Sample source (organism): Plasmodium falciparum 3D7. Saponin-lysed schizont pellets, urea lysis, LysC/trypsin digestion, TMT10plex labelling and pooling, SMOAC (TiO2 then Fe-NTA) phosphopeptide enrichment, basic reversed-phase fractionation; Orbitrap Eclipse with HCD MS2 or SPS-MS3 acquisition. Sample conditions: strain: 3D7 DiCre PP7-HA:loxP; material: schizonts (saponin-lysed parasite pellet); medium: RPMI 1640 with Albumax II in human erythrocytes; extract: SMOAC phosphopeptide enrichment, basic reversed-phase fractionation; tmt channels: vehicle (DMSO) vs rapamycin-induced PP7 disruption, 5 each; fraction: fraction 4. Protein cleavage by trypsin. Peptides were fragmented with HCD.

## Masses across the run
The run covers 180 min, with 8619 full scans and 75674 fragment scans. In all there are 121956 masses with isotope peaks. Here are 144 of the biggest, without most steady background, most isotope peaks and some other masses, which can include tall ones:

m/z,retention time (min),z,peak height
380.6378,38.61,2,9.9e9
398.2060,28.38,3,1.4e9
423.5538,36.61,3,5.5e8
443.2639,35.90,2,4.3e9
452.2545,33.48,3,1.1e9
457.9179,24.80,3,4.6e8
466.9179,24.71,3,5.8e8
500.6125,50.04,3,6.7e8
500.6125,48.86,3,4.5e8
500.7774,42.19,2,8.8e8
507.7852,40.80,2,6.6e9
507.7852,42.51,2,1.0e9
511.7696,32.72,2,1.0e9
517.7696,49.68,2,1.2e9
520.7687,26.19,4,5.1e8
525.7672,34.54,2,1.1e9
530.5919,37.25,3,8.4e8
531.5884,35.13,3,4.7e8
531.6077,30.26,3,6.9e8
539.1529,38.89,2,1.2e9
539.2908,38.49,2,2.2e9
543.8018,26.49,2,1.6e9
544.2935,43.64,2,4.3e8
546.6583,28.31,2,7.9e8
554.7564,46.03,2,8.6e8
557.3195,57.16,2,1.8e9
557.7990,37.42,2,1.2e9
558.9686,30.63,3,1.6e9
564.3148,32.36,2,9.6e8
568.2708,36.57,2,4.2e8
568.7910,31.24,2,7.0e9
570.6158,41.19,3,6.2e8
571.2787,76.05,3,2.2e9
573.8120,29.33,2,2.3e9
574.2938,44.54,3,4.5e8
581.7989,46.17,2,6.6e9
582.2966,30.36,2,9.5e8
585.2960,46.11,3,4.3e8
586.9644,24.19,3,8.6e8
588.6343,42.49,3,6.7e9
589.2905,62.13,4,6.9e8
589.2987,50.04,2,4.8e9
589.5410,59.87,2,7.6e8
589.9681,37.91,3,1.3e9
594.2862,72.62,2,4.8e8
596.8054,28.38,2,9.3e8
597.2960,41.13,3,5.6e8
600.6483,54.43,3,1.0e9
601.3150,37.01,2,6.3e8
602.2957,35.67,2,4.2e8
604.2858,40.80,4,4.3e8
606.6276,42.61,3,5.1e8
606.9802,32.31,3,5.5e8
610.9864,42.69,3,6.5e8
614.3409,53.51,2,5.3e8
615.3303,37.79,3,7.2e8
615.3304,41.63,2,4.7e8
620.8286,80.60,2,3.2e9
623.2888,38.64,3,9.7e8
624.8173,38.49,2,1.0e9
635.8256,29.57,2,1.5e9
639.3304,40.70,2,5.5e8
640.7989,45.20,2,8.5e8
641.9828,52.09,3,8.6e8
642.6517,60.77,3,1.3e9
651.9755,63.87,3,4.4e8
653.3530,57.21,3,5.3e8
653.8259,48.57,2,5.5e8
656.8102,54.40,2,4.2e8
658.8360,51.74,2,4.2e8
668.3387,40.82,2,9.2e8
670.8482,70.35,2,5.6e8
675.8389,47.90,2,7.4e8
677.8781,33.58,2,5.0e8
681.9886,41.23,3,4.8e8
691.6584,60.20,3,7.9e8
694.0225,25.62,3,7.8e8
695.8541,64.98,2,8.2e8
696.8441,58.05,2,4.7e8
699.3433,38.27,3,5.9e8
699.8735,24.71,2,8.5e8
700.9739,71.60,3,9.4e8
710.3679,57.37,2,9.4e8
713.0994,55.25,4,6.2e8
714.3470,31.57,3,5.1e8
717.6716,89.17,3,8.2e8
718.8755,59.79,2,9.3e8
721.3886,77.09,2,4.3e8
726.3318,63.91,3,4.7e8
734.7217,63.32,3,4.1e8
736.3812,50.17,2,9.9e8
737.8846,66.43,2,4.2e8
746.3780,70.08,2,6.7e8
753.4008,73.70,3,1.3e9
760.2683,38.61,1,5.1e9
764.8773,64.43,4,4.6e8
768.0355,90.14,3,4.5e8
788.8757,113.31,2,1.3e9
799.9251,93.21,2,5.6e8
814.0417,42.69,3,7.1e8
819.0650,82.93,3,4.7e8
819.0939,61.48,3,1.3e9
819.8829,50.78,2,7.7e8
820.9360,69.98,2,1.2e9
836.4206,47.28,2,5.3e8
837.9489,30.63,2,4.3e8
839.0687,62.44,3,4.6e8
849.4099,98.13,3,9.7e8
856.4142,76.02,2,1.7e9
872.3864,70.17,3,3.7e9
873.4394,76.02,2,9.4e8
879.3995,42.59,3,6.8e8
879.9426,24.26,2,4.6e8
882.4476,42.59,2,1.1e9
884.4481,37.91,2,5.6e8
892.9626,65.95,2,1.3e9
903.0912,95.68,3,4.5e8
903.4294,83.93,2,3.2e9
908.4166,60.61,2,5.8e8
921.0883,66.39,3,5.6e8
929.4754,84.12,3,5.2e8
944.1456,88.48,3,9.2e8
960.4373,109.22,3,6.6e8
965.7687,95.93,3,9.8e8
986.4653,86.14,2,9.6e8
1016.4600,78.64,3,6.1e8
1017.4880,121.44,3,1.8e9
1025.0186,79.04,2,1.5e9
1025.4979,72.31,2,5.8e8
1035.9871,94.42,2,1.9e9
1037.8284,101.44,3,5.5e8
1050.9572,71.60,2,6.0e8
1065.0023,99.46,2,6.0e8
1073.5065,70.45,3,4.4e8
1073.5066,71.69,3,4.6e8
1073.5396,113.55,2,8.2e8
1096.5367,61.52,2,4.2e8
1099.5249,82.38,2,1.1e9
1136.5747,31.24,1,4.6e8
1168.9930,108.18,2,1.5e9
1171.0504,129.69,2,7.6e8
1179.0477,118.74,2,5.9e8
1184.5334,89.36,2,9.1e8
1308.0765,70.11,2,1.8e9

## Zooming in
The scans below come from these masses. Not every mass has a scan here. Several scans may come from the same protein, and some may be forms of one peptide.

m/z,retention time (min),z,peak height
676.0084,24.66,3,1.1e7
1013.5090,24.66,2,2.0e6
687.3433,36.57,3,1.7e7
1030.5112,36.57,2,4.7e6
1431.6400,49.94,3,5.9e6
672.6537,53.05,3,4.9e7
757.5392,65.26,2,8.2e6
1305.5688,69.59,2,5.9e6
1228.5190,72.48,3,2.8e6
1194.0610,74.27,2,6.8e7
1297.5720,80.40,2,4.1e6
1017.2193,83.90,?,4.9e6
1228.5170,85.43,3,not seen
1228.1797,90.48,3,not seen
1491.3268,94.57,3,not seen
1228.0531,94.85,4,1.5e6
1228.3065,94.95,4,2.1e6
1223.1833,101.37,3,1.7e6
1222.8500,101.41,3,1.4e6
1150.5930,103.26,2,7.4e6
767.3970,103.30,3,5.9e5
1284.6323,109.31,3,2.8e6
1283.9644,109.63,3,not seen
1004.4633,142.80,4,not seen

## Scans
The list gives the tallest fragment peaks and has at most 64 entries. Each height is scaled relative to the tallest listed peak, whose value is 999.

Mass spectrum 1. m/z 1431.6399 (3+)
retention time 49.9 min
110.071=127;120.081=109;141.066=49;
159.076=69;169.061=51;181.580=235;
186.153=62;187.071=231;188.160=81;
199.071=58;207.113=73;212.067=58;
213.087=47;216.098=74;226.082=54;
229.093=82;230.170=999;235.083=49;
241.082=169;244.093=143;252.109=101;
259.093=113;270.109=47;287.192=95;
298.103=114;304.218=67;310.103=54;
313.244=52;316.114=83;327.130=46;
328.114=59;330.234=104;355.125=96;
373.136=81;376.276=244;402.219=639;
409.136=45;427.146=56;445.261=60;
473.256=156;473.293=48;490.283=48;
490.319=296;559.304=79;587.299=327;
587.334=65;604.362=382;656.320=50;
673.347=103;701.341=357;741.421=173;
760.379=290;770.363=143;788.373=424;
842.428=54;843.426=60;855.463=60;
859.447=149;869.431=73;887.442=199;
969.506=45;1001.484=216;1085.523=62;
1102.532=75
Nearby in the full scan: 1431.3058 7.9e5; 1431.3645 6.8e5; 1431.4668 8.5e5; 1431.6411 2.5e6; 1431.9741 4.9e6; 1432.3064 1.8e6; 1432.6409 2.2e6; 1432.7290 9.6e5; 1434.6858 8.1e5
Peptide matches:
1) [+229.1629]-GDANNSVNTQEGEGEEESFSANEENINNNNNHNNK[+229.1629] selected as M+1 (0.85)
Protein: Translocon component PTEX150 (PF3D7_1436300, Q8ILA1)
Annotation:
- 110.071: immonium H
- 120.081: immonium F
- 141.066: int. SA-H2O
- 159.076: int. SA
- 187.071: int. DA
- 216.098: int. NT
- 226.082: int. NE-H2O
- 229.093: int. NN
- 230.170: whole tag
- 241.082: int. EE-H2O
- 244.093: int. NE
- 252.109: int. NH
- 259.093: int. EE
- 287.192: b1
- 298.103: int. EGE-H2O
- 316.114: int. EGE
- 355.125: int. NEE-H2O
- 373.136: int. NEE
- 376.276: y1
- 402.219: b2
- 445.261: a3
- 473.256: b3
- 473.293: y2-NH3
- 490.319: y2
- 559.304: a4
- 587.299: b4
- 587.334: y3-NH3
- 604.362: y3
- 656.320: y9^2+
- 673.347: a5
- 701.341: b5
- 741.421: y4
- 760.379: a6
- 770.363: b6-H2O
- 788.373: b6
- 855.463: y5
- 859.447: a7
- 869.431: b7-H2O
- 887.442: b7
- 969.506: y6
- 1001.484: b8
- 1102.532: b9

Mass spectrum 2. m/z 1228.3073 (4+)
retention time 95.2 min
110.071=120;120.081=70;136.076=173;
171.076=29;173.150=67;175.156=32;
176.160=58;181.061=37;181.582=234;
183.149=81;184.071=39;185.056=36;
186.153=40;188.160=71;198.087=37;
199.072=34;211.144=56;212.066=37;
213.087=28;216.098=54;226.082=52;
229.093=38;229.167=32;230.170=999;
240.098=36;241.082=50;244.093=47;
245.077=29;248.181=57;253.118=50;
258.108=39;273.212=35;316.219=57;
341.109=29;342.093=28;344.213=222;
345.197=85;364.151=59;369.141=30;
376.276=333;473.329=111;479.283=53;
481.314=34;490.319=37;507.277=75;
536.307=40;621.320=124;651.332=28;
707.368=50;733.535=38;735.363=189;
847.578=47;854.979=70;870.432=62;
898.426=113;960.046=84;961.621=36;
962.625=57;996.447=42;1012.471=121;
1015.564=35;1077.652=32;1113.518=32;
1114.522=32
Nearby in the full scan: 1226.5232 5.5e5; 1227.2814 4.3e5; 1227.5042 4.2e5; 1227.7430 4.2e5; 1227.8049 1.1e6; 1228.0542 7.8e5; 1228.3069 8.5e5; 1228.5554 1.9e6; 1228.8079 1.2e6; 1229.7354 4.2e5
Peptide matches:
1) [+229.1629]-NYNNYNTS[+79.9663]QQEEDDNSFNENDEPLISSSQFDNNK[+229.1629]K[+229.1629] selected as M+1 (0.25)
2) [+229.1629]-NYNNYNTSQQEEDDNS[+79.9663]FNENDEPLISSSQFDNNK[+229.1629]K[+229.1629] selected as M+1 (0.20)
3) [+229.1629]-NYNNYNTSQQEEDDNSFNENDEPLIS[+79.9663]SSQFDNNK[+229.1629]K[+229.1629] selected as M+1 (0.15)
4) [+229.1629]-NYNNYNTSQQEEDDNSFNENDEPLISSS[+79.9663]QFDNNK[+229.1629]K[+229.1629] selected as M+1 (0.15)
Too few site-determining ions to place the modification firmly.
Protein: Translocon component PTEX150 (PF3D7_1436300, Q8ILA1), if the peptide is right
Annotation (best match):
- 120.081: immonium F
- 136.076: immonium Y
- 230.170: whole tag
- 316.219: a1
- 344.213: b1
- 376.276: y1
- 479.283: a2
- 481.314: y4^2+
- 507.277: b2
- 621.320: b3
- 707.368: a4
- 733.535: y2
- 735.363: b4
- 847.578: y3
- 870.432: a5
- 898.426: b5
- 960.046: y13-NH3^2+
- 961.621: y4
- 962.625: y4 M+1
- 1012.471: b6
- 1113.518: b7
- 1114.522: b7 M+1

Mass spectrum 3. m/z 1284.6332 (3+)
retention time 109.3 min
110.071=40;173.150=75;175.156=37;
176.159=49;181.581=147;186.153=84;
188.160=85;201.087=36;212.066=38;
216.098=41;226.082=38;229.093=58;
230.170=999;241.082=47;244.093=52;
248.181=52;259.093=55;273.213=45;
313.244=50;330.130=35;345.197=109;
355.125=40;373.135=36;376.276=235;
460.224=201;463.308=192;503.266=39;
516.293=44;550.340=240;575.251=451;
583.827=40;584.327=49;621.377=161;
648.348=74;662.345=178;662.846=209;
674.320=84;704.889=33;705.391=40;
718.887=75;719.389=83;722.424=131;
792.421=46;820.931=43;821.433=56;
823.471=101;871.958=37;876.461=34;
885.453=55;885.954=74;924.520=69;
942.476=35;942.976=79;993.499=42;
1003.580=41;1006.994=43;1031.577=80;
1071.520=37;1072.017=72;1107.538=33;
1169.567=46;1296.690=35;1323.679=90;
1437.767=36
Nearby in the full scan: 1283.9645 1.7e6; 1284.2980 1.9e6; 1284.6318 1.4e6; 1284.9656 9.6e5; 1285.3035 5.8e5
Peptide matches:
1) [+229.1629]-DDDVK[+229.1629]YELFGENEEAEELNNNTTTASSK[+229.1629] selected as M+2 (0.95)
Protein: Translocon component PTEX150 (PF3D7_1436300, Q8ILA1)
Annotation:
- 201.087: int. EA
- 216.098: int. NT
- 226.082: int. EN-H2O
- 229.093: int. NN
- 230.170: whole tag
- 241.082: int. EE-H2O
- 244.093: int. EN
- 259.093: int. EE
- 330.130: int. DDV
- 345.197: b1
- 355.125: int. ENE-H2O
- 373.135: int. ENE
- 376.276: y1
- 460.224: b2
- 463.308: y2
- 516.293: b5^2+
- 550.340: y3
- 575.251: b3
- 621.377: y4
- 662.345: b7^2+
- 662.846: b7^2+ M+1
- 674.320: b4
- 705.391: y5-NH3
- 718.887: b8^2+
- 719.389: b8^2+ M+1
- 722.424: y5
- 792.421: b9^2+
- 820.931: b10^2+
- 821.433: b10^2+ M+1
- 823.471: y6
- 885.453: b11^2+
- 885.954: b11^2+ M+1
- 924.520: y7
- 942.476: b12^2+
- 942.976: b12^2+ M+1
- 1003.580: a5
- 1006.994: b13^2+
- 1031.577: b5
- 1071.520: b14^2+
- 1072.017: b14^2+ M+1
- 1323.679: b7

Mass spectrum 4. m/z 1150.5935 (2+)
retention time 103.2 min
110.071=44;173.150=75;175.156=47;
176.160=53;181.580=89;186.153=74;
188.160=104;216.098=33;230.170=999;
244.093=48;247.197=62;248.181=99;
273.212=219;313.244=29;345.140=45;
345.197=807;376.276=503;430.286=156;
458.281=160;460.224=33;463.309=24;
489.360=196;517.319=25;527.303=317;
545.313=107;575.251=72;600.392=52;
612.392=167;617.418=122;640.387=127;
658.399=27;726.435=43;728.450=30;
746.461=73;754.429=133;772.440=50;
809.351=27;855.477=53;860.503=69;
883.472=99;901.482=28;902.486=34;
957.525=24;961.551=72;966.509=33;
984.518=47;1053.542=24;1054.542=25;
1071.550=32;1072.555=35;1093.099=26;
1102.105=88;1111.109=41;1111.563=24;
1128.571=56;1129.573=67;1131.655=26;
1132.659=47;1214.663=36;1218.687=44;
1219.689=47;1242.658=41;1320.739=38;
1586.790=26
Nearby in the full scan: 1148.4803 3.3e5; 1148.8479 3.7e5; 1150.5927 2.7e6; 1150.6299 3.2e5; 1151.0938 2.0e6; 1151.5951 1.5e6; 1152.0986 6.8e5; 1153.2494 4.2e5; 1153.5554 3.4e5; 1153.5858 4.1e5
Peptide matches:
1) [+229.1629]-DLSLNET[+79.9663]SGLTNEQLK[+229.1629] (0.95)
Protein: Translocon component PTEX150 (PF3D7_1436300, Q8ILA1)
Annotation:
- 216.098: int. TN
- 230.170: whole tag
- 244.093: int. NE
- 345.140: int. TNE
- 345.197: b1
- 376.276: y1
- 430.286: a2
- 458.281: b2
- 489.360: y2
- 517.319: a3
- 527.303: b3-H2O
- 545.313: b3
- 600.392: y3-NH3
- 617.418: y3
- 640.387: b4-H2O
- 658.399: b4
- 728.450: y4-H2O
- 746.461: y4
- 754.429: b5-H2O
- 772.440: b5
- 860.503: y5
- 883.472: b6-H2O
- 901.482: b6
- 961.551: y6
- 984.518: b7-H3PO4
- 1071.550: b8-H3PO4
- 1072.555: b8-H3PO4 M+1
- 1128.571: b9-H3PO4
- 1129.573: b9-H3PO4 M+1
- 1131.655: y8
- 1218.687: y9
- 1219.689: y9 M+1

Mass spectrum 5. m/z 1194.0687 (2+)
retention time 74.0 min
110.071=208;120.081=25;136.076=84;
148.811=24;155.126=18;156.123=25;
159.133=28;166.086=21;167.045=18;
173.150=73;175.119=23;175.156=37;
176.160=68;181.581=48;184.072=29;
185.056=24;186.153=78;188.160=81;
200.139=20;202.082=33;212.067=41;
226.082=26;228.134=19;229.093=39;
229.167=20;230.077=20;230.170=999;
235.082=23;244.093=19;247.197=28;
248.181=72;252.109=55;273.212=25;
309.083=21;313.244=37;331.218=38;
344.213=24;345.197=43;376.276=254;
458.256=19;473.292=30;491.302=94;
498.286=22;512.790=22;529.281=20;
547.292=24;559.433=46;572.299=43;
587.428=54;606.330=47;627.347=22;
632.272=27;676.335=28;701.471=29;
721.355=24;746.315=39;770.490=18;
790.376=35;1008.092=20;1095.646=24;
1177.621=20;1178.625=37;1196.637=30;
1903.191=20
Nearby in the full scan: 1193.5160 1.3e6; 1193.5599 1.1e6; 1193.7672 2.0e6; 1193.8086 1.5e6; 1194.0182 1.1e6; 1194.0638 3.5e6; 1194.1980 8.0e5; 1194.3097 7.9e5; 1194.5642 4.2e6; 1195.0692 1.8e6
Peptide matches:
1) [+229.1629]-K[+229.1629]NSEYDLY[+79.9663]DDDDK[+229.1629] (0.50)
2) [+229.1629]-K[+229.1629]NS[+79.9663]EYDLYDDDDK[+229.1629] (0.45)
3) [+229.1629]-K[+229.1629]NSEY[+79.9663]DLYDDDDK[+229.1629] (0.05)
Too few site-determining ions to place the modification firmly.
Protein: Translocon component PTEX150 (PF3D7_1436300, Q8ILA1)
Annotation (best match):
- 136.076: immonium Y
- 230.170: whole tag
- 376.276: y1
- 473.292: y2-H2O
- 491.302: y2
- 559.433: a1
- 587.428: b1
- 606.330: y3
- 701.471: b2
- 721.355: y4
- 770.490: b3-H2O
- 1177.621: b6-H2O

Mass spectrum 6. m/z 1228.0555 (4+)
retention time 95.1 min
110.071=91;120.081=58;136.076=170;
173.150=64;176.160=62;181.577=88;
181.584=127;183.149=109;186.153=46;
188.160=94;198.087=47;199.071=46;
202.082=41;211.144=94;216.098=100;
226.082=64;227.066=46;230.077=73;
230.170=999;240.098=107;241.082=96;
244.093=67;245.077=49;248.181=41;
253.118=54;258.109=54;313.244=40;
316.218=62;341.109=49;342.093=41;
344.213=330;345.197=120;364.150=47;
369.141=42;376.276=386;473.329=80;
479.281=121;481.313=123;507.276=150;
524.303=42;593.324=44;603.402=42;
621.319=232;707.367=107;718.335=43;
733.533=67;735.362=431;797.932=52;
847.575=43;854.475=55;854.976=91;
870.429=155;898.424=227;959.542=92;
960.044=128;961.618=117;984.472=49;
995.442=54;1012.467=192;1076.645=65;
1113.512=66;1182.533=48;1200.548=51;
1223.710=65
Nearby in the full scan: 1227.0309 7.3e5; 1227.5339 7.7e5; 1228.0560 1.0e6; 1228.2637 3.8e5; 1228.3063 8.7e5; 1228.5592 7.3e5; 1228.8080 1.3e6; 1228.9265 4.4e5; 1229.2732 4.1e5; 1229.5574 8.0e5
Peptide matches:
1) [+229.1629]-NYNNYNTSQQEEDDNSFNENDEPLIS[+79.9663]SSQFDNNK[+229.1629]K[+229.1629] (0.45)
2) [+229.1629]-NYNNYNTSQQEEDDNSFNENDEPLISS[+79.9663]SQFDNNK[+229.1629]K[+229.1629] (0.35)
3) [+229.1629]-NYNNYNTSQQEEDDNSFNENDEPLISSS[+79.9663]QFDNNK[+229.1629]K[+229.1629] (0.20)
Too few site-determining ions to place the modification firmly.
Protein: Translocon component PTEX150 (PF3D7_1436300, Q8ILA1)
Annotation (best match):
- 120.081: immonium F
- 136.076: immonium Y
- 183.149: int. PL-CO
- 198.087: int. NT-H2O
- 202.082: int. NS
- 211.144: int. PL
- 216.098: int. NT
- 226.082: int. NE-H2O
- 227.066: int. ED-H2O
- 230.077: int. DN
- 230.170: whole tag
- 240.098: int. QE-H2O
- 244.093: int. NE
- 245.077: int. ED
- 258.109: int. QE
- 316.218: a1
- 344.213: b1
- 376.276: y1
- 479.281: a2
- 481.313: y4^2+
- 507.276: b2
- 593.324: a3
- 621.319: b3
- 707.367: a4
- 718.335: b4-NH3
- 733.533: y2
- 735.362: b4
- 797.932: y10-H3PO4^2+
- 847.575: y3
- 854.475: y11-H3PO4^2+
- 854.976: y11-H3PO4^2+ M+1
- 870.429: a5
- 898.424: b5
- 959.542: y13-H3PO4^2+
- 960.044: y13-H3PO4^2+ M+1
- 961.618: y4
- 984.472: a6
- 995.442: b6-NH3
- 1012.467: b6
- 1076.645: y5
- 1113.512: b7
- 1182.533: b8-H2O
- 1200.548: b8
- 1223.710: y6

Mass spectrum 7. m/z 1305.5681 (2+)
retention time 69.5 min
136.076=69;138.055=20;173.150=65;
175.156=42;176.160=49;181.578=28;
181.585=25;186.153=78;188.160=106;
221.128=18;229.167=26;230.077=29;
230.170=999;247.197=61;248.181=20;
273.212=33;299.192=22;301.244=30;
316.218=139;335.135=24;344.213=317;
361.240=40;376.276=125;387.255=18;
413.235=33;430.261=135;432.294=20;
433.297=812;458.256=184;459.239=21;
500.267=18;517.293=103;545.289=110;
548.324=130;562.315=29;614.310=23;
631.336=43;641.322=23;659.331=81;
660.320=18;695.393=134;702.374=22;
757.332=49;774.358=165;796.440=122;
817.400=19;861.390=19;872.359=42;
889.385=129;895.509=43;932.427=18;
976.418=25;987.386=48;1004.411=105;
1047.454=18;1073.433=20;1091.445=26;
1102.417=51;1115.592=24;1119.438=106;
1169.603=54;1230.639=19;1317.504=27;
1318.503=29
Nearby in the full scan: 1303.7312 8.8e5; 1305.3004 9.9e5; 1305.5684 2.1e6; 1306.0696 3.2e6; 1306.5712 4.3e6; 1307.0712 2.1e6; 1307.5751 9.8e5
Peptide matches:
1) [+229.1629]-NNSNDDDDM[+15.9949]DNGYVTFDGK[+229.1629] (0.99)
Protein: Translocon component PTEX150 (PF3D7_1436300, Q8ILA1)
Annotation:
- 136.076: immonium Y
- 230.077: int. ND
- 230.170: whole tag
- 316.218: a1
- 335.135: int. NGY
- 344.213: b1
- 376.276: y1
- 430.261: a2
- 433.297: y2
- 458.256: b2
- 517.293: a3
- 545.289: b3
- 548.324: y3
- 631.336: a4
- 641.322: b4-H2O
- 659.331: b4
- 695.393: y4
- 757.332: b5-NH3
- 774.358: b5
- 796.440: y5
- 861.390: a6
- 872.359: b6-NH3
- 889.385: b6
- 895.509: y6
- 976.418: a7
- 987.386: b7-NH3
- 1004.411: b7
- 1091.445: a8
- 1102.417: b8-NH3
- 1115.592: y8
- 1119.438: b8
- 1317.504: b10-CH4SO
- 1318.503: b10-CH4SO M+1

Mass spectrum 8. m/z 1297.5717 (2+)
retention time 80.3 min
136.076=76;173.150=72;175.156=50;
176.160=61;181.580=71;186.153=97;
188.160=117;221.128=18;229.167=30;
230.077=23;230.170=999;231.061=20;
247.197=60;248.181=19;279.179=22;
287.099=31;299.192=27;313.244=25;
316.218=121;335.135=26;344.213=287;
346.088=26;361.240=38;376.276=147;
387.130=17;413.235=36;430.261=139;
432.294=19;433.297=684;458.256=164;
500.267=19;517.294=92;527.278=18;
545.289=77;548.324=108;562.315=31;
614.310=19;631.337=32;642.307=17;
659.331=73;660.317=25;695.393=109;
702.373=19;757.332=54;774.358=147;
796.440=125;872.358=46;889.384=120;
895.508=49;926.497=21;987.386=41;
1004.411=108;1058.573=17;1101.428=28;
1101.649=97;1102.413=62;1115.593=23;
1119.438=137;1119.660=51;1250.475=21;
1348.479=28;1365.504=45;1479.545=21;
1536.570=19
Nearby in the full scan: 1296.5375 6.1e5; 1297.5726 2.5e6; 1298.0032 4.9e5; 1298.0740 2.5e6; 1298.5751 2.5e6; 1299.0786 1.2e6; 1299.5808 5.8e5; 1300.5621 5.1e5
Relative to scan 7, this peptide measures about 15.99 Da lighter. The peaks in common include scan 7's b8, y1, y2, y3, y4, y5, y6 and y8.
Peptide matches:
1) [+229.1629]-NNSNDDDDMDNGYVTFDGK[+229.1629] (0.99)
Protein: Translocon component PTEX150 (PF3D7_1436300, Q8ILA1)
Annotation:
- 136.076: immonium Y
- 230.077: int. ND
- 230.170: whole tag
- 231.061: int. DD
- 287.099: int. DNG
- 316.218: a1
- 335.135: int. NGY
- 344.213: b1
- 346.088: int. DDD
- 376.276: y1
- 430.261: a2
- 433.297: y2
- 458.256: b2
- 517.294: a3
- 527.278: b3-H2O
- 545.289: b3
- 548.324: y3
- 631.337: a4
- 642.307: b4-NH3
- 659.331: b4
- 695.393: y4
- 757.332: b5-NH3
- 774.358: b5
- 796.440: y5
- 872.358: b6-NH3
- 889.384: b6
- 895.508: y6
- 987.386: b7-NH3
- 1004.411: b7
- 1058.573: y7
- 1101.428: b8-H2O
- 1102.413: b8-NH3
- 1115.593: y8
- 1119.438: b8
- 1250.475: b9
- 1348.479: b10-NH3
- 1365.504: b10
- 1479.545: b11
- 1536.570: b12

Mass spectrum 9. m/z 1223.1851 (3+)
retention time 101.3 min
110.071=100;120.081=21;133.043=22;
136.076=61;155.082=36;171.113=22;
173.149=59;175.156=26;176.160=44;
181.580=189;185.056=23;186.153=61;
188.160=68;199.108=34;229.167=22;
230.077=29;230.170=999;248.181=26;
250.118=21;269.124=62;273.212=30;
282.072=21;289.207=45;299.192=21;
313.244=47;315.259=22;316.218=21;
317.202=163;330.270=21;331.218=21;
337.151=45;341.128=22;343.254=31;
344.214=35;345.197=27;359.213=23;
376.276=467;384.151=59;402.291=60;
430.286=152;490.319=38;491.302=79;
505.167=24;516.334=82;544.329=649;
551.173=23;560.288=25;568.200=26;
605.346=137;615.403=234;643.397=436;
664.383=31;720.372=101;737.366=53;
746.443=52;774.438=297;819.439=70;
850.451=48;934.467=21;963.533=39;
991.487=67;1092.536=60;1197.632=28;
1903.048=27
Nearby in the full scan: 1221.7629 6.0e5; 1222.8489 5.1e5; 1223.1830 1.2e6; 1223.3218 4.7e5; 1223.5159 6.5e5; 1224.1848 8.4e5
Peptide matches:
1) [+229.1629]-SLNVMPT[+79.9663]C[+57.0215]SMPGNDSDSNDNETGDVDNDK[+229.1629] selected as M+1 (0.25)
2) [+229.1629]-SLNVMPTC[+57.0215]S[+79.9663]MPGNDSDSNDNETGDVDNDK[+229.1629] selected as M+1 (0.20)
3) [+229.1629]-SLNVMPTC[+57.0215]SMPGNDS[+79.9663]DSNDNETGDVDNDK[+229.1629] selected as M+1 (0.20)
4) [+229.1629]-SLNVMPTC[+57.0215]SMPGNDSDS[+79.9663]NDNETGDVDNDK[+229.1629] selected as M+1 (0.20)
Too few site-determining ions to place the modification firmly.
Protein: Translocon component PTEX150 (PF3D7_1436300, Q8ILA1)
Annotation (best match):
- 133.043: immonium C(cam)
- 155.082: int. PG
- 230.077: int. ND
- 230.170: whole tag
- 269.124: int. PGN
- 289.207: a1
- 317.202: b1
- 376.276: y1
- 384.151: int. PGND
- 402.291: a2
- 430.286: b2
- 491.302: y2
- 516.334: a3
- 544.329: b3
- 605.346: y3
- 615.403: a4
- 643.397: b4
- 720.372: y4
- 746.443: a5
- 774.438: b5
- 819.439: y5
- 934.467: y6
- 991.487: y7
- 1092.536: y8

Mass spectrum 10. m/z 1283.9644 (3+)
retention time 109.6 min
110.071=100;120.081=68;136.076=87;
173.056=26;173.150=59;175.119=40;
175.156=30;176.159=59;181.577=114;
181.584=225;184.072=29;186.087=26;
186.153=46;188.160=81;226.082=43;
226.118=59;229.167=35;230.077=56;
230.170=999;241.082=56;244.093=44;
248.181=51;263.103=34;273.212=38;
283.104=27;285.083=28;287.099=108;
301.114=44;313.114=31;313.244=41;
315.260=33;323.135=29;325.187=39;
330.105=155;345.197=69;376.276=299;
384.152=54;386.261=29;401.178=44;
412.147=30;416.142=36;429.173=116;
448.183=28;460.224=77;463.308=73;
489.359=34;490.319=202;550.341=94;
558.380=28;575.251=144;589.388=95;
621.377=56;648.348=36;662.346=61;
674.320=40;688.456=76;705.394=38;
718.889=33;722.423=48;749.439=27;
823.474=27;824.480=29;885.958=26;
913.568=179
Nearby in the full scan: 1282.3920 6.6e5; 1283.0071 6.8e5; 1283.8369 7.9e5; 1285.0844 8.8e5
Peptide matches:
1) [+229.1629]-DDDVK[+229.1629]YELFGENEEAEELNNNTTTASSK[+229.1629] (0.90)
Protein: Translocon component PTEX150 (PF3D7_1436300, Q8ILA1)
Annotation:
- 120.081: immonium F
- 136.076: immonium Y
- 230.170: whole tag
- 283.104: int. GEN-H2O
- 301.114: int. GEN
- 345.197: b1
- 376.276: y1
- 448.183: int. FGEN
- 460.224: b2
- 463.308: y2
- 550.341: y3
- 575.251: b3
- 621.377: y4
- 662.346: b7^2+
- 674.320: b4
- 705.394: y5-NH3
- 718.889: b8^2+
- 722.423: y5
- 749.439: int. VK[+229.1629]YE
- 823.474: y6

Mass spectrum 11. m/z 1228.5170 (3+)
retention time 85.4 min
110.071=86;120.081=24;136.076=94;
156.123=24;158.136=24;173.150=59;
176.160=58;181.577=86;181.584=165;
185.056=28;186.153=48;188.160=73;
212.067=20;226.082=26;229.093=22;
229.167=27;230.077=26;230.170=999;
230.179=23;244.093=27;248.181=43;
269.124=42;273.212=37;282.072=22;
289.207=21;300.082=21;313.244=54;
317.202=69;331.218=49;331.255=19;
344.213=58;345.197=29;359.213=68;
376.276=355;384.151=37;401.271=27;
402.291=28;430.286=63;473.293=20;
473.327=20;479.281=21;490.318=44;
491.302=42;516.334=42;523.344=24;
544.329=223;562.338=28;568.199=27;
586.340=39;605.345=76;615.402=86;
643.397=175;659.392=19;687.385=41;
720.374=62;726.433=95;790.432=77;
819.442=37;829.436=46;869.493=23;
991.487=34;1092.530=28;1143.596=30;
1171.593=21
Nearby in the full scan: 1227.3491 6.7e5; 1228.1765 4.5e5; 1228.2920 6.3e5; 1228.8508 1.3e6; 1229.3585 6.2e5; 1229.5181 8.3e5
Peptide matches:
1) [+229.1629]-SLNVM[+15.9949]PTC[+57.0215]SMPGNDS[+79.9663]DSNDNETGDVDNDK[+229.1629] selected as M+1 (0.20)
2) [+229.1629]-SLNVM[+15.9949]PTC[+57.0215]SMPGNDSDS[+79.9663]NDNETGDVDNDK[+229.1629] selected as M+1 (0.20)
3) [+229.1629]-SLNVM[+15.9949]PT[+79.9663]C[+57.0215]SMPGNDSDSNDNETGDVDNDK[+229.1629] selected as M+1 (0.20)
4) [+229.1629]-SLNVM[+15.9949]PTC[+57.0215]S[+79.9663]MPGNDSDSNDNETGDVDNDK[+229.1629] selected as M+1 (0.20)
Too few site-determining ions to place the modification firmly.
Protein: Translocon component PTEX150 (PF3D7_1436300, Q8ILA1)
Annotation (best match):
- 230.170: whole tag
- 269.124: int. PGN
- 289.207: a1
- 317.202: b1
- 376.276: y1
- 384.151: int. PGND
- 402.291: a2
- 430.286: b2
- 473.293: y2-H2O
- 491.302: y2
- 516.334: a3
- 544.329: b3
- 605.345: y3
- 615.402: a4
- 643.397: b4
- 720.374: y4
- 726.433: b5-CH4SO
- 790.432: b5
- 819.442: y5
- 991.487: y7
- 1092.530: y8
- 1171.593: b9-CH4SO

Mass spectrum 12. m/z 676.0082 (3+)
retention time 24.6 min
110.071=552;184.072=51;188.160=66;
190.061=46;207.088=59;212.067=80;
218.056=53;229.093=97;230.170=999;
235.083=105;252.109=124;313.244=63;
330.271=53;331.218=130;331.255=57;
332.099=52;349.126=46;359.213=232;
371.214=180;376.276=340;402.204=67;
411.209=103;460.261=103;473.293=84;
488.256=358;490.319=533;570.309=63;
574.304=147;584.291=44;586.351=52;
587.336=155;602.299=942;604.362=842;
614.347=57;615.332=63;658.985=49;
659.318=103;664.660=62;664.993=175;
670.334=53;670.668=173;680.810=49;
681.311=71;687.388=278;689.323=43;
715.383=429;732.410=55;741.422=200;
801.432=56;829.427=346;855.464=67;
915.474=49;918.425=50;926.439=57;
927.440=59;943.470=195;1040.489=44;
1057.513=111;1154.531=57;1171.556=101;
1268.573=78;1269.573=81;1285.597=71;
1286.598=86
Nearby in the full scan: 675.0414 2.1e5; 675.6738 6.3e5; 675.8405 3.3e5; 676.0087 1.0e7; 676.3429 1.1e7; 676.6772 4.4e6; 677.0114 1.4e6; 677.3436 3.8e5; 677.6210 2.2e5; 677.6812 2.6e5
Peptide matches:
1) [+229.1629]-EENINNNNNHNNK[+229.1629] (0.99)
Protein: Translocon component PTEX150 (PF3D7_1436300, Q8ILA1)
Annotation:
- 110.071: immonium H
- 229.093: int. NN
- 230.170: whole tag
- 252.109: int. NH
- 331.218: a1
- 359.213: b1
- 371.214: y4^2+
- 376.276: y1
- 460.261: a2
- 473.293: y2-NH3
- 488.256: b2
- 490.319: y2
- 574.304: a3
- 584.291: b3-H2O
- 586.351: y3-H2O
- 587.336: y3-NH3
- 602.299: b3
- 604.362: y3
- 670.334: parent-NH3^3+
- 687.388: a4
- 715.383: b4
- 741.422: y4
- 801.432: a5
- 829.427: b5
- 855.464: y5
- 915.474: a6
- 926.439: b6-NH3
- 927.440: b6-NH3 M+1
- 943.470: b6
- 1040.489: b7-NH3
- 1057.513: b7
- 1154.531: b8-NH3
- 1171.556: b8
- 1268.573: b9-NH3
- 1269.573: b9-NH3 M+1
- 1285.597: b9
- 1286.598: b9 M+1

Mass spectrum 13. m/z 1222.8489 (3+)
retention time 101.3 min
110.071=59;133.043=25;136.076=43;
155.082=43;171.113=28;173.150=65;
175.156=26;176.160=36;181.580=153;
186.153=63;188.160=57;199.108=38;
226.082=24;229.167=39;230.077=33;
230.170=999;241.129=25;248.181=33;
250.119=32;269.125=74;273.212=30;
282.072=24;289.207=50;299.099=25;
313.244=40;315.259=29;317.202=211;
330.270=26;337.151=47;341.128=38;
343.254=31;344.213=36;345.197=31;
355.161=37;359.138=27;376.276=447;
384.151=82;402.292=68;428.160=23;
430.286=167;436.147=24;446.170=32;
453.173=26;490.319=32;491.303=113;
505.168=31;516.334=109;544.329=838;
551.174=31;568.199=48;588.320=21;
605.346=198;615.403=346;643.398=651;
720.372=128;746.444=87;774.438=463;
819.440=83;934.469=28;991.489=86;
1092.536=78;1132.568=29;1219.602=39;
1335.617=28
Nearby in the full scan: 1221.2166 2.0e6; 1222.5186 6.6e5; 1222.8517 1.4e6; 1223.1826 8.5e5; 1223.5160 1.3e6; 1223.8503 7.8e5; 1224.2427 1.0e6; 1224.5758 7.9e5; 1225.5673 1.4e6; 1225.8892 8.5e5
Peptide matches:
1) [+229.1629]-SLNVMPTC[+57.0215]SMPGNDS[+79.9663]DSNDNETGDVDNDK[+229.1629] (0.50)
2) [+229.1629]-SLNVMPTC[+57.0215]SMPGNDSDS[+79.9663]NDNETGDVDNDK[+229.1629] (0.45)
Too few site-determining ions to place the modification firmly.
Protein: Translocon component PTEX150 (PF3D7_1436300, Q8ILA1)
Annotation (best match):
- 133.043: immonium C(cam)
- 155.082: int. PG
- 171.113: int. PT-CO
- 199.108: int. PT
- 230.077: int. ND
- 230.170: whole tag
- 269.125: int. PGN
- 289.207: a1
- 317.202: b1
- 341.128: int. PTC[+57.0215]-H2O
- 359.138: int. PTC[+57.0215]
- 376.276: y1
- 384.151: int. PGND
- 402.292: a2
- 430.286: b2
- 446.170: int. PTC[+57.0215]S
- 491.303: y2
- 516.334: a3
- 544.329: b3
- 588.320: y3-NH3
- 605.346: y3
- 615.403: a4
- 643.398: b4
- 720.372: y4
- 746.444: a5
- 774.438: b5
- 819.440: y5
- 934.469: y6
- 991.489: y7
- 1092.536: y8
- 1132.568: b8
- 1219.602: b9
- 1335.617: y10

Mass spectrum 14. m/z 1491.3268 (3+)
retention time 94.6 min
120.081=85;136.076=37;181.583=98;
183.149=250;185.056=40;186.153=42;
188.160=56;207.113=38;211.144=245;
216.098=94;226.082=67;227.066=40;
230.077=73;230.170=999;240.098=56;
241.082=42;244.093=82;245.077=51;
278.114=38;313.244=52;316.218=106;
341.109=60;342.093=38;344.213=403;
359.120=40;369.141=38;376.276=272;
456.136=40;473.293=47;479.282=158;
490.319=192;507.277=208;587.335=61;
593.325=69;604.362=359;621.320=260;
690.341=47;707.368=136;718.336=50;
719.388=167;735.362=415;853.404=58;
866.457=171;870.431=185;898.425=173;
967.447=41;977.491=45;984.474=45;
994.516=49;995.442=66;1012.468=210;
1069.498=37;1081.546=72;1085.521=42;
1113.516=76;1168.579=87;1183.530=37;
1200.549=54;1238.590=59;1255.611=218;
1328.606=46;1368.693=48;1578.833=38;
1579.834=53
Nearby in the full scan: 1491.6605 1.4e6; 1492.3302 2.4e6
Peptide matches:
1) [+229.1629]-NYNNYNTSQQEEDDNSFNENDEPLISSSQFDNNK[+229.1629] (0.99)
Protein: Translocon component PTEX150 (PF3D7_1436300, Q8ILA1)
Annotation:
- 120.081: immonium F
- 136.076: immonium Y
- 183.149: int. PL-CO
- 211.144: int. PL
- 216.098: int. NT
- 226.082: int. NE-H2O
- 227.066: int. ED-H2O
- 230.077: int. DN
- 230.170: whole tag
- 244.093: int. NE
- 245.077: int. ED
- 278.114: int. YN
- 316.218: a1
- 341.109: int. END-H2O
- 344.213: b1
- 359.120: int. END
- 376.276: y1
- 473.293: y2-NH3
- 479.282: a2
- 490.319: y2
- 507.277: b2
- 587.335: y3-NH3
- 593.325: a3
- 604.362: y3
- 621.320: b3
- 707.368: a4
- 718.336: b4-NH3
- 719.388: y4
- 735.362: b4
- 866.457: y5
- 870.431: a5
- 898.425: b5
- 977.491: y6-NH3
- 984.474: a6
- 994.516: y6
- 995.442: b6-NH3
- 1012.468: b6
- 1081.546: y7
- 1085.521: a7
- 1113.516: b7
- 1168.579: y8
- 1183.530: b8-NH3
- 1200.549: b8
- 1238.590: y9-NH3
- 1255.611: y9
- 1328.606: b9
- 1368.693: y10
- 1578.833: y12
- 1579.834: y12 M+1

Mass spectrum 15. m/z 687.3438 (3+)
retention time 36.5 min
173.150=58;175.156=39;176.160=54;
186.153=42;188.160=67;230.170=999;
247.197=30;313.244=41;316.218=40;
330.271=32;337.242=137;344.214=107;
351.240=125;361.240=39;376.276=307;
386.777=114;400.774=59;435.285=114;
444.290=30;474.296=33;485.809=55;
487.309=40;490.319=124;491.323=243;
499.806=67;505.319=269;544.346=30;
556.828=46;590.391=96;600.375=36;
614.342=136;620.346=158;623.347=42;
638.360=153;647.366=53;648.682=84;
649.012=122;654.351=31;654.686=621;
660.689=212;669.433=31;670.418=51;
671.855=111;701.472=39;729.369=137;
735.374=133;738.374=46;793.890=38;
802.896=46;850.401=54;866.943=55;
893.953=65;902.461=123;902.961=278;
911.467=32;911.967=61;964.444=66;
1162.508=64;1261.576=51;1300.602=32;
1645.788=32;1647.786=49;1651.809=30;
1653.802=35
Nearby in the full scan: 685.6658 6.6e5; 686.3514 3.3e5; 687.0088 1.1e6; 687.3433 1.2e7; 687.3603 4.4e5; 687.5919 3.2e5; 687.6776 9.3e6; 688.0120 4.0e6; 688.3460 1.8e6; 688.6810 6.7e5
Peptide matches:
1) [+229.1629]-NK[+229.1629]VS[+79.9663]ENDDDEK[+229.1629] (0.99)
Protein: Translocon component PTEX150 (PF3D7_1436300, Q8ILA1)
Annotation:
- 230.170: whole tag
- 316.218: a1
- 344.214: b1
- 351.240: b2^2+
- 376.276: y1
- 400.774: b3^2+
- 435.285: b4-H3PO4^2+
- 487.309: y2-H2O
- 499.806: b5-H3PO4^2+
- 505.319: y2
- 556.828: b6-H3PO4^2+
- 614.342: b7-H3PO4^2+
- 620.346: y3
- 654.686: parent-H3PO4^3+
- 671.855: b8-H3PO4^2+
- 701.472: b2
- 729.369: b9-H3PO4^2+
- 735.374: y4
- 793.890: b10-H3PO4^2+
- 850.401: y5
- 964.444: y6
- 1162.508: y8-H3PO4
- 1261.576: y9-H3PO4

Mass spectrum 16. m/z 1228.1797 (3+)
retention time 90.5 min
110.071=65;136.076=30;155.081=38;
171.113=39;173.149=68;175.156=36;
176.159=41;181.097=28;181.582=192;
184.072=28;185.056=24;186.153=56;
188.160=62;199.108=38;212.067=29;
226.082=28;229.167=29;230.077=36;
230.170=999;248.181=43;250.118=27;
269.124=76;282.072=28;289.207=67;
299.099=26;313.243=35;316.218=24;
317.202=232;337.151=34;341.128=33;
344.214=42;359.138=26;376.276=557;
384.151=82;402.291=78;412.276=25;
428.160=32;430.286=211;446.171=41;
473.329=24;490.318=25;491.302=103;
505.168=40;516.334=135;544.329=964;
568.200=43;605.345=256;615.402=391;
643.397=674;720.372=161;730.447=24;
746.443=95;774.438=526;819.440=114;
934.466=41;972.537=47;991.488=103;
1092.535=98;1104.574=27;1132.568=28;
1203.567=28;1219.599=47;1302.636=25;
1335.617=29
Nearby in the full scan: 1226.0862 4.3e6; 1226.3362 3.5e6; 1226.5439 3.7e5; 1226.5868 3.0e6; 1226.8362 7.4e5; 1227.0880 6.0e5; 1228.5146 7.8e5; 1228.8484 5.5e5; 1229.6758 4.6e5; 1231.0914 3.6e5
Peptide matches:
1) [+229.1629]-SLNVMPTC[+57.0215]SM[+15.9949]PGNDS[+79.9663]DSNDNETGDVDNDK[+229.1629] (0.50)
2) [+229.1629]-SLNVMPTC[+57.0215]SM[+15.9949]PGNDSDS[+79.9663]NDNETGDVDNDK[+229.1629] (0.45)
Too few site-determining ions to place the modification firmly.
Protein: Translocon component PTEX150 (PF3D7_1436300, Q8ILA1)
Annotation (best match):
- 155.081: int. PG
- 171.113: int. PT-CO
- 181.097: int. PT-H2O
- 199.108: int. PT
- 230.077: int. ND
- 230.170: whole tag
- 269.124: int. PGN
- 289.207: a1
- 317.202: b1
- 341.128: int. PTC[+57.0215]-H2O
- 359.138: int. PTC[+57.0215]
- 376.276: y1
- 384.151: int. PGND
- 402.291: a2
- 412.276: b2-H2O
- 430.286: b2
- 446.171: int. PTC[+57.0215]S
- 491.302: y2
- 516.334: a3
- 544.329: b3
- 605.345: y3
- 615.402: a4
- 643.397: b4
- 720.372: y4
- 746.443: a5
- 774.438: b5
- 819.440: y5
- 934.466: y6
- 972.537: b7
- 991.488: y7
- 1092.535: y8
- 1104.574: a8
- 1132.568: b8
- 1203.567: y9-H2O
- 1219.599: b9
- 1302.636: b10-CH4SO
- 1335.617: y10

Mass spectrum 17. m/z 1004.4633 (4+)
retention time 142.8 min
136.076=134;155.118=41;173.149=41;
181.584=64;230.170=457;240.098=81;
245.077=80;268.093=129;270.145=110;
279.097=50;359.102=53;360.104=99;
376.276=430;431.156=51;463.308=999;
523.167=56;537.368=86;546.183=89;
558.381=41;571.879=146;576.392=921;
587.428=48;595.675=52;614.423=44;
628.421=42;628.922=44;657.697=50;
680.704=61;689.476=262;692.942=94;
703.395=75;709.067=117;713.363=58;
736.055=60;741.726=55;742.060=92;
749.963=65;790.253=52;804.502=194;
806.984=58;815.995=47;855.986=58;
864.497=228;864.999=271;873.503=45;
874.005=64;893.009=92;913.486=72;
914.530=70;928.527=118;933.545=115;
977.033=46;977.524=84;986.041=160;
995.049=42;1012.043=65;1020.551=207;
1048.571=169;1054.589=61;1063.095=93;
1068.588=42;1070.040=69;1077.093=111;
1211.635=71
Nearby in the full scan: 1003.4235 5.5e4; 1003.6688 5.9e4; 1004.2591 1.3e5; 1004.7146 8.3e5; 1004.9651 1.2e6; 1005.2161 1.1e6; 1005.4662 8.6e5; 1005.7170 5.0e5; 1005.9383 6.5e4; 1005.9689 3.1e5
Peptide matches: none found

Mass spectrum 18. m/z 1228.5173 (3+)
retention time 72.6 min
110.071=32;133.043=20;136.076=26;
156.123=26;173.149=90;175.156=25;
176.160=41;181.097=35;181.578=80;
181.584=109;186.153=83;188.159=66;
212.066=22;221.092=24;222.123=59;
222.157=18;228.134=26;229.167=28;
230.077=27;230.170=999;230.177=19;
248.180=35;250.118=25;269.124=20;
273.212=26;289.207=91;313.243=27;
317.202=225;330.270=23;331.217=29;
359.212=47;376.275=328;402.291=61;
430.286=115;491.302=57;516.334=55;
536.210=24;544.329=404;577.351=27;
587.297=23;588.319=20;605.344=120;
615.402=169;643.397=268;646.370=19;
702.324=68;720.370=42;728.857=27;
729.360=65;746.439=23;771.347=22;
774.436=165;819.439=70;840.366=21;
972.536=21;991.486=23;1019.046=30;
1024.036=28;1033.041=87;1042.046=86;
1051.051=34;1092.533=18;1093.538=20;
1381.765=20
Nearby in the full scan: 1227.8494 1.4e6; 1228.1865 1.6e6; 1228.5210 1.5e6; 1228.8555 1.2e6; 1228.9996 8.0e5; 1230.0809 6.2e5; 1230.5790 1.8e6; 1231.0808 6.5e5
Peptide matches:
1) [+229.1629]-SLNVMPTC[+57.0215]S[+79.9663]M[+15.9949]PGNDSDSNDNETGDVDNDK[+229.1629] selected as M+1 (0.30)
2) [+229.1629]-SLNVMPTC[+57.0215]SM[+15.9949]PGNDSDS[+79.9663]NDNETGDVDNDK[+229.1629] selected as M+1 (0.25)
3) [+229.1629]-SLNVMPTC[+57.0215]SM[+15.9949]PGNDS[+79.9663]DSNDNETGDVDNDK[+229.1629] selected as M+1 (0.25)
Too few site-determining ions to place the modification firmly.
Protein: Translocon component PTEX150 (PF3D7_1436300, Q8ILA1)
Annotation (best match):
- 133.043: immonium C(cam)
- 228.134: int. LN
- 230.077: int. ND
- 230.170: whole tag
- 269.124: int. PGN
- 289.207: a1
- 317.202: b1
- 376.275: y1
- 402.291: a2
- 430.286: b2
- 491.302: y2
- 516.334: a3
- 544.329: b3
- 588.319: y3-NH3
- 605.344: y3
- 615.402: a4
- 643.397: b4
- 720.370: y4
- 746.439: a5
- 774.436: b5
- 819.439: y5
- 972.536: b7
- 991.486: y7
- 1092.533: y8
- 1093.538: y8 M+1

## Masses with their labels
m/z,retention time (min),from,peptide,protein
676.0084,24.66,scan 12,[+229.1629]-EENINNNNNHNNK[+229.1629],Translocon component PTEX150 (Q8ILA1)
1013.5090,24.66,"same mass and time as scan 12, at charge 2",[+229.1629]-EENINNNNNHNNK[+229.1629],Translocon component PTEX150 (Q8ILA1)
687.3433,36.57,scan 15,[+229.1629]-NK[+229.1629]VS[+79.9663]ENDDDEK[+229.1629],Translocon component PTEX150 (Q8ILA1)
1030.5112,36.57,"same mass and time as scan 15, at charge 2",[+229.1629]-NK[+229.1629]VS[+79.9663]ENDDDEK[+229.1629],Translocon component PTEX150 (Q8ILA1)
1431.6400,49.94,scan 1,[+229.1629]-GDANNSVNTQEGEGEEESFSANEENINNNNNHNNK[+229.1629] selected as M+1,Translocon component PTEX150 (Q8ILA1)
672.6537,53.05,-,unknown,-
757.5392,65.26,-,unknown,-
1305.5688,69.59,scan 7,[+229.1629]-NNSNDDDDM[+15.9949]DNGYVTFDGK[+229.1629],Translocon component PTEX150 (Q8ILA1)
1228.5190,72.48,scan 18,[+229.1629]-SLNVMPTC[+57.0215]S[+79.9663]M[+15.9949]PGNDSDSNDNETGDVDNDK[+229.1629] selected as M+1 (site uncertain),Translocon component PTEX150 (Q8ILA1)
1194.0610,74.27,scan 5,[+229.1629]-K[+229.1629]NSEYDLY[+79.9663]DDDDK[+229.1629] (site uncertain),Translocon component PTEX150 (Q8ILA1)
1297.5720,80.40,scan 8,[+229.1629]-NNSNDDDDMDNGYVTFDGK[+229.1629],Translocon component PTEX150 (Q8ILA1)
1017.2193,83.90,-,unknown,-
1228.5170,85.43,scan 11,[+229.1629]-SLNVM[+15.9949]PTC[+57.0215]SMPGNDS[+79.9663]DSNDNETGDVDNDK[+229.1629] selected as M+1 (site uncertain),Translocon component PTEX150 (Q8ILA1)
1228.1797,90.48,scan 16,[+229.1629]-SLNVMPTC[+57.0215]SM[+15.9949]PGNDS[+79.9663]DSNDNETGDVDNDK[+229.1629] (site uncertain),Translocon component PTEX150 (Q8ILA1)
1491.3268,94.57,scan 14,[+229.1629]-NYNNYNTSQQEEDDNSFNENDEPLISSSQFDNNK[+229.1629],Translocon component PTEX150 (Q8ILA1)
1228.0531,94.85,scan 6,[+229.1629]-NYNNYNTSQQEEDDNSFNENDEPLIS[+79.9663]SSQFDNNK[+229.1629]K[+229.1629] (site uncertain),Translocon component PTEX150 (Q8ILA1)
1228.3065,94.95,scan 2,[+229.1629]-NYNNYNTS[+79.9663]QQEEDDNSFNENDEPLISSSQFDNNK[+229.1629]K[+229.1629] selected as M+1 (only a guess),"Translocon component PTEX150 (Q8ILA1), if the peptide is right"
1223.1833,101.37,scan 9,[+229.1629]-SLNVMPT[+79.9663]C[+57.0215]SMPGNDSDSNDNETGDVDNDK[+229.1629] selected as M+1 (site uncertain),Translocon component PTEX150 (Q8ILA1)
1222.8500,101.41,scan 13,[+229.1629]-SLNVMPTC[+57.0215]SMPGNDS[+79.9663]DSNDNETGDVDNDK[+229.1629] (site uncertain),Translocon component PTEX150 (Q8ILA1)
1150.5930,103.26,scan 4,[+229.1629]-DLSLNET[+79.9663]SGLTNEQLK[+229.1629],Translocon component PTEX150 (Q8ILA1)
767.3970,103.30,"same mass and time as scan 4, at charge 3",[+229.1629]-DLSLNET[+79.9663]SGLTNEQLK[+229.1629],Translocon component PTEX150 (Q8ILA1)
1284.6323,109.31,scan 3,[+229.1629]-DDDVK[+229.1629]YELFGENEEAEELNNNTTTASSK[+229.1629] selected as M+2,Translocon component PTEX150 (Q8ILA1)
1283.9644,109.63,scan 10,[+229.1629]-DDDVK[+229.1629]YELFGENEEAEELNNNTTTASSK[+229.1629],Translocon component PTEX150 (Q8ILA1)
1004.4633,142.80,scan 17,unknown,-

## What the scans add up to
- Scans 1, 3, 4, 5, 6, 7, 8, 9, 10, 11, 12, 13, 14, 15, 16 and 18: 10 peptides of Translocon component PTEX150 (PF3D7_1436300, Q8ILA1). These scans cover residues 28-56, 446-543, 713-728, 815-827 and 938-967 of its 993 residues. Scan 2 may belong here too.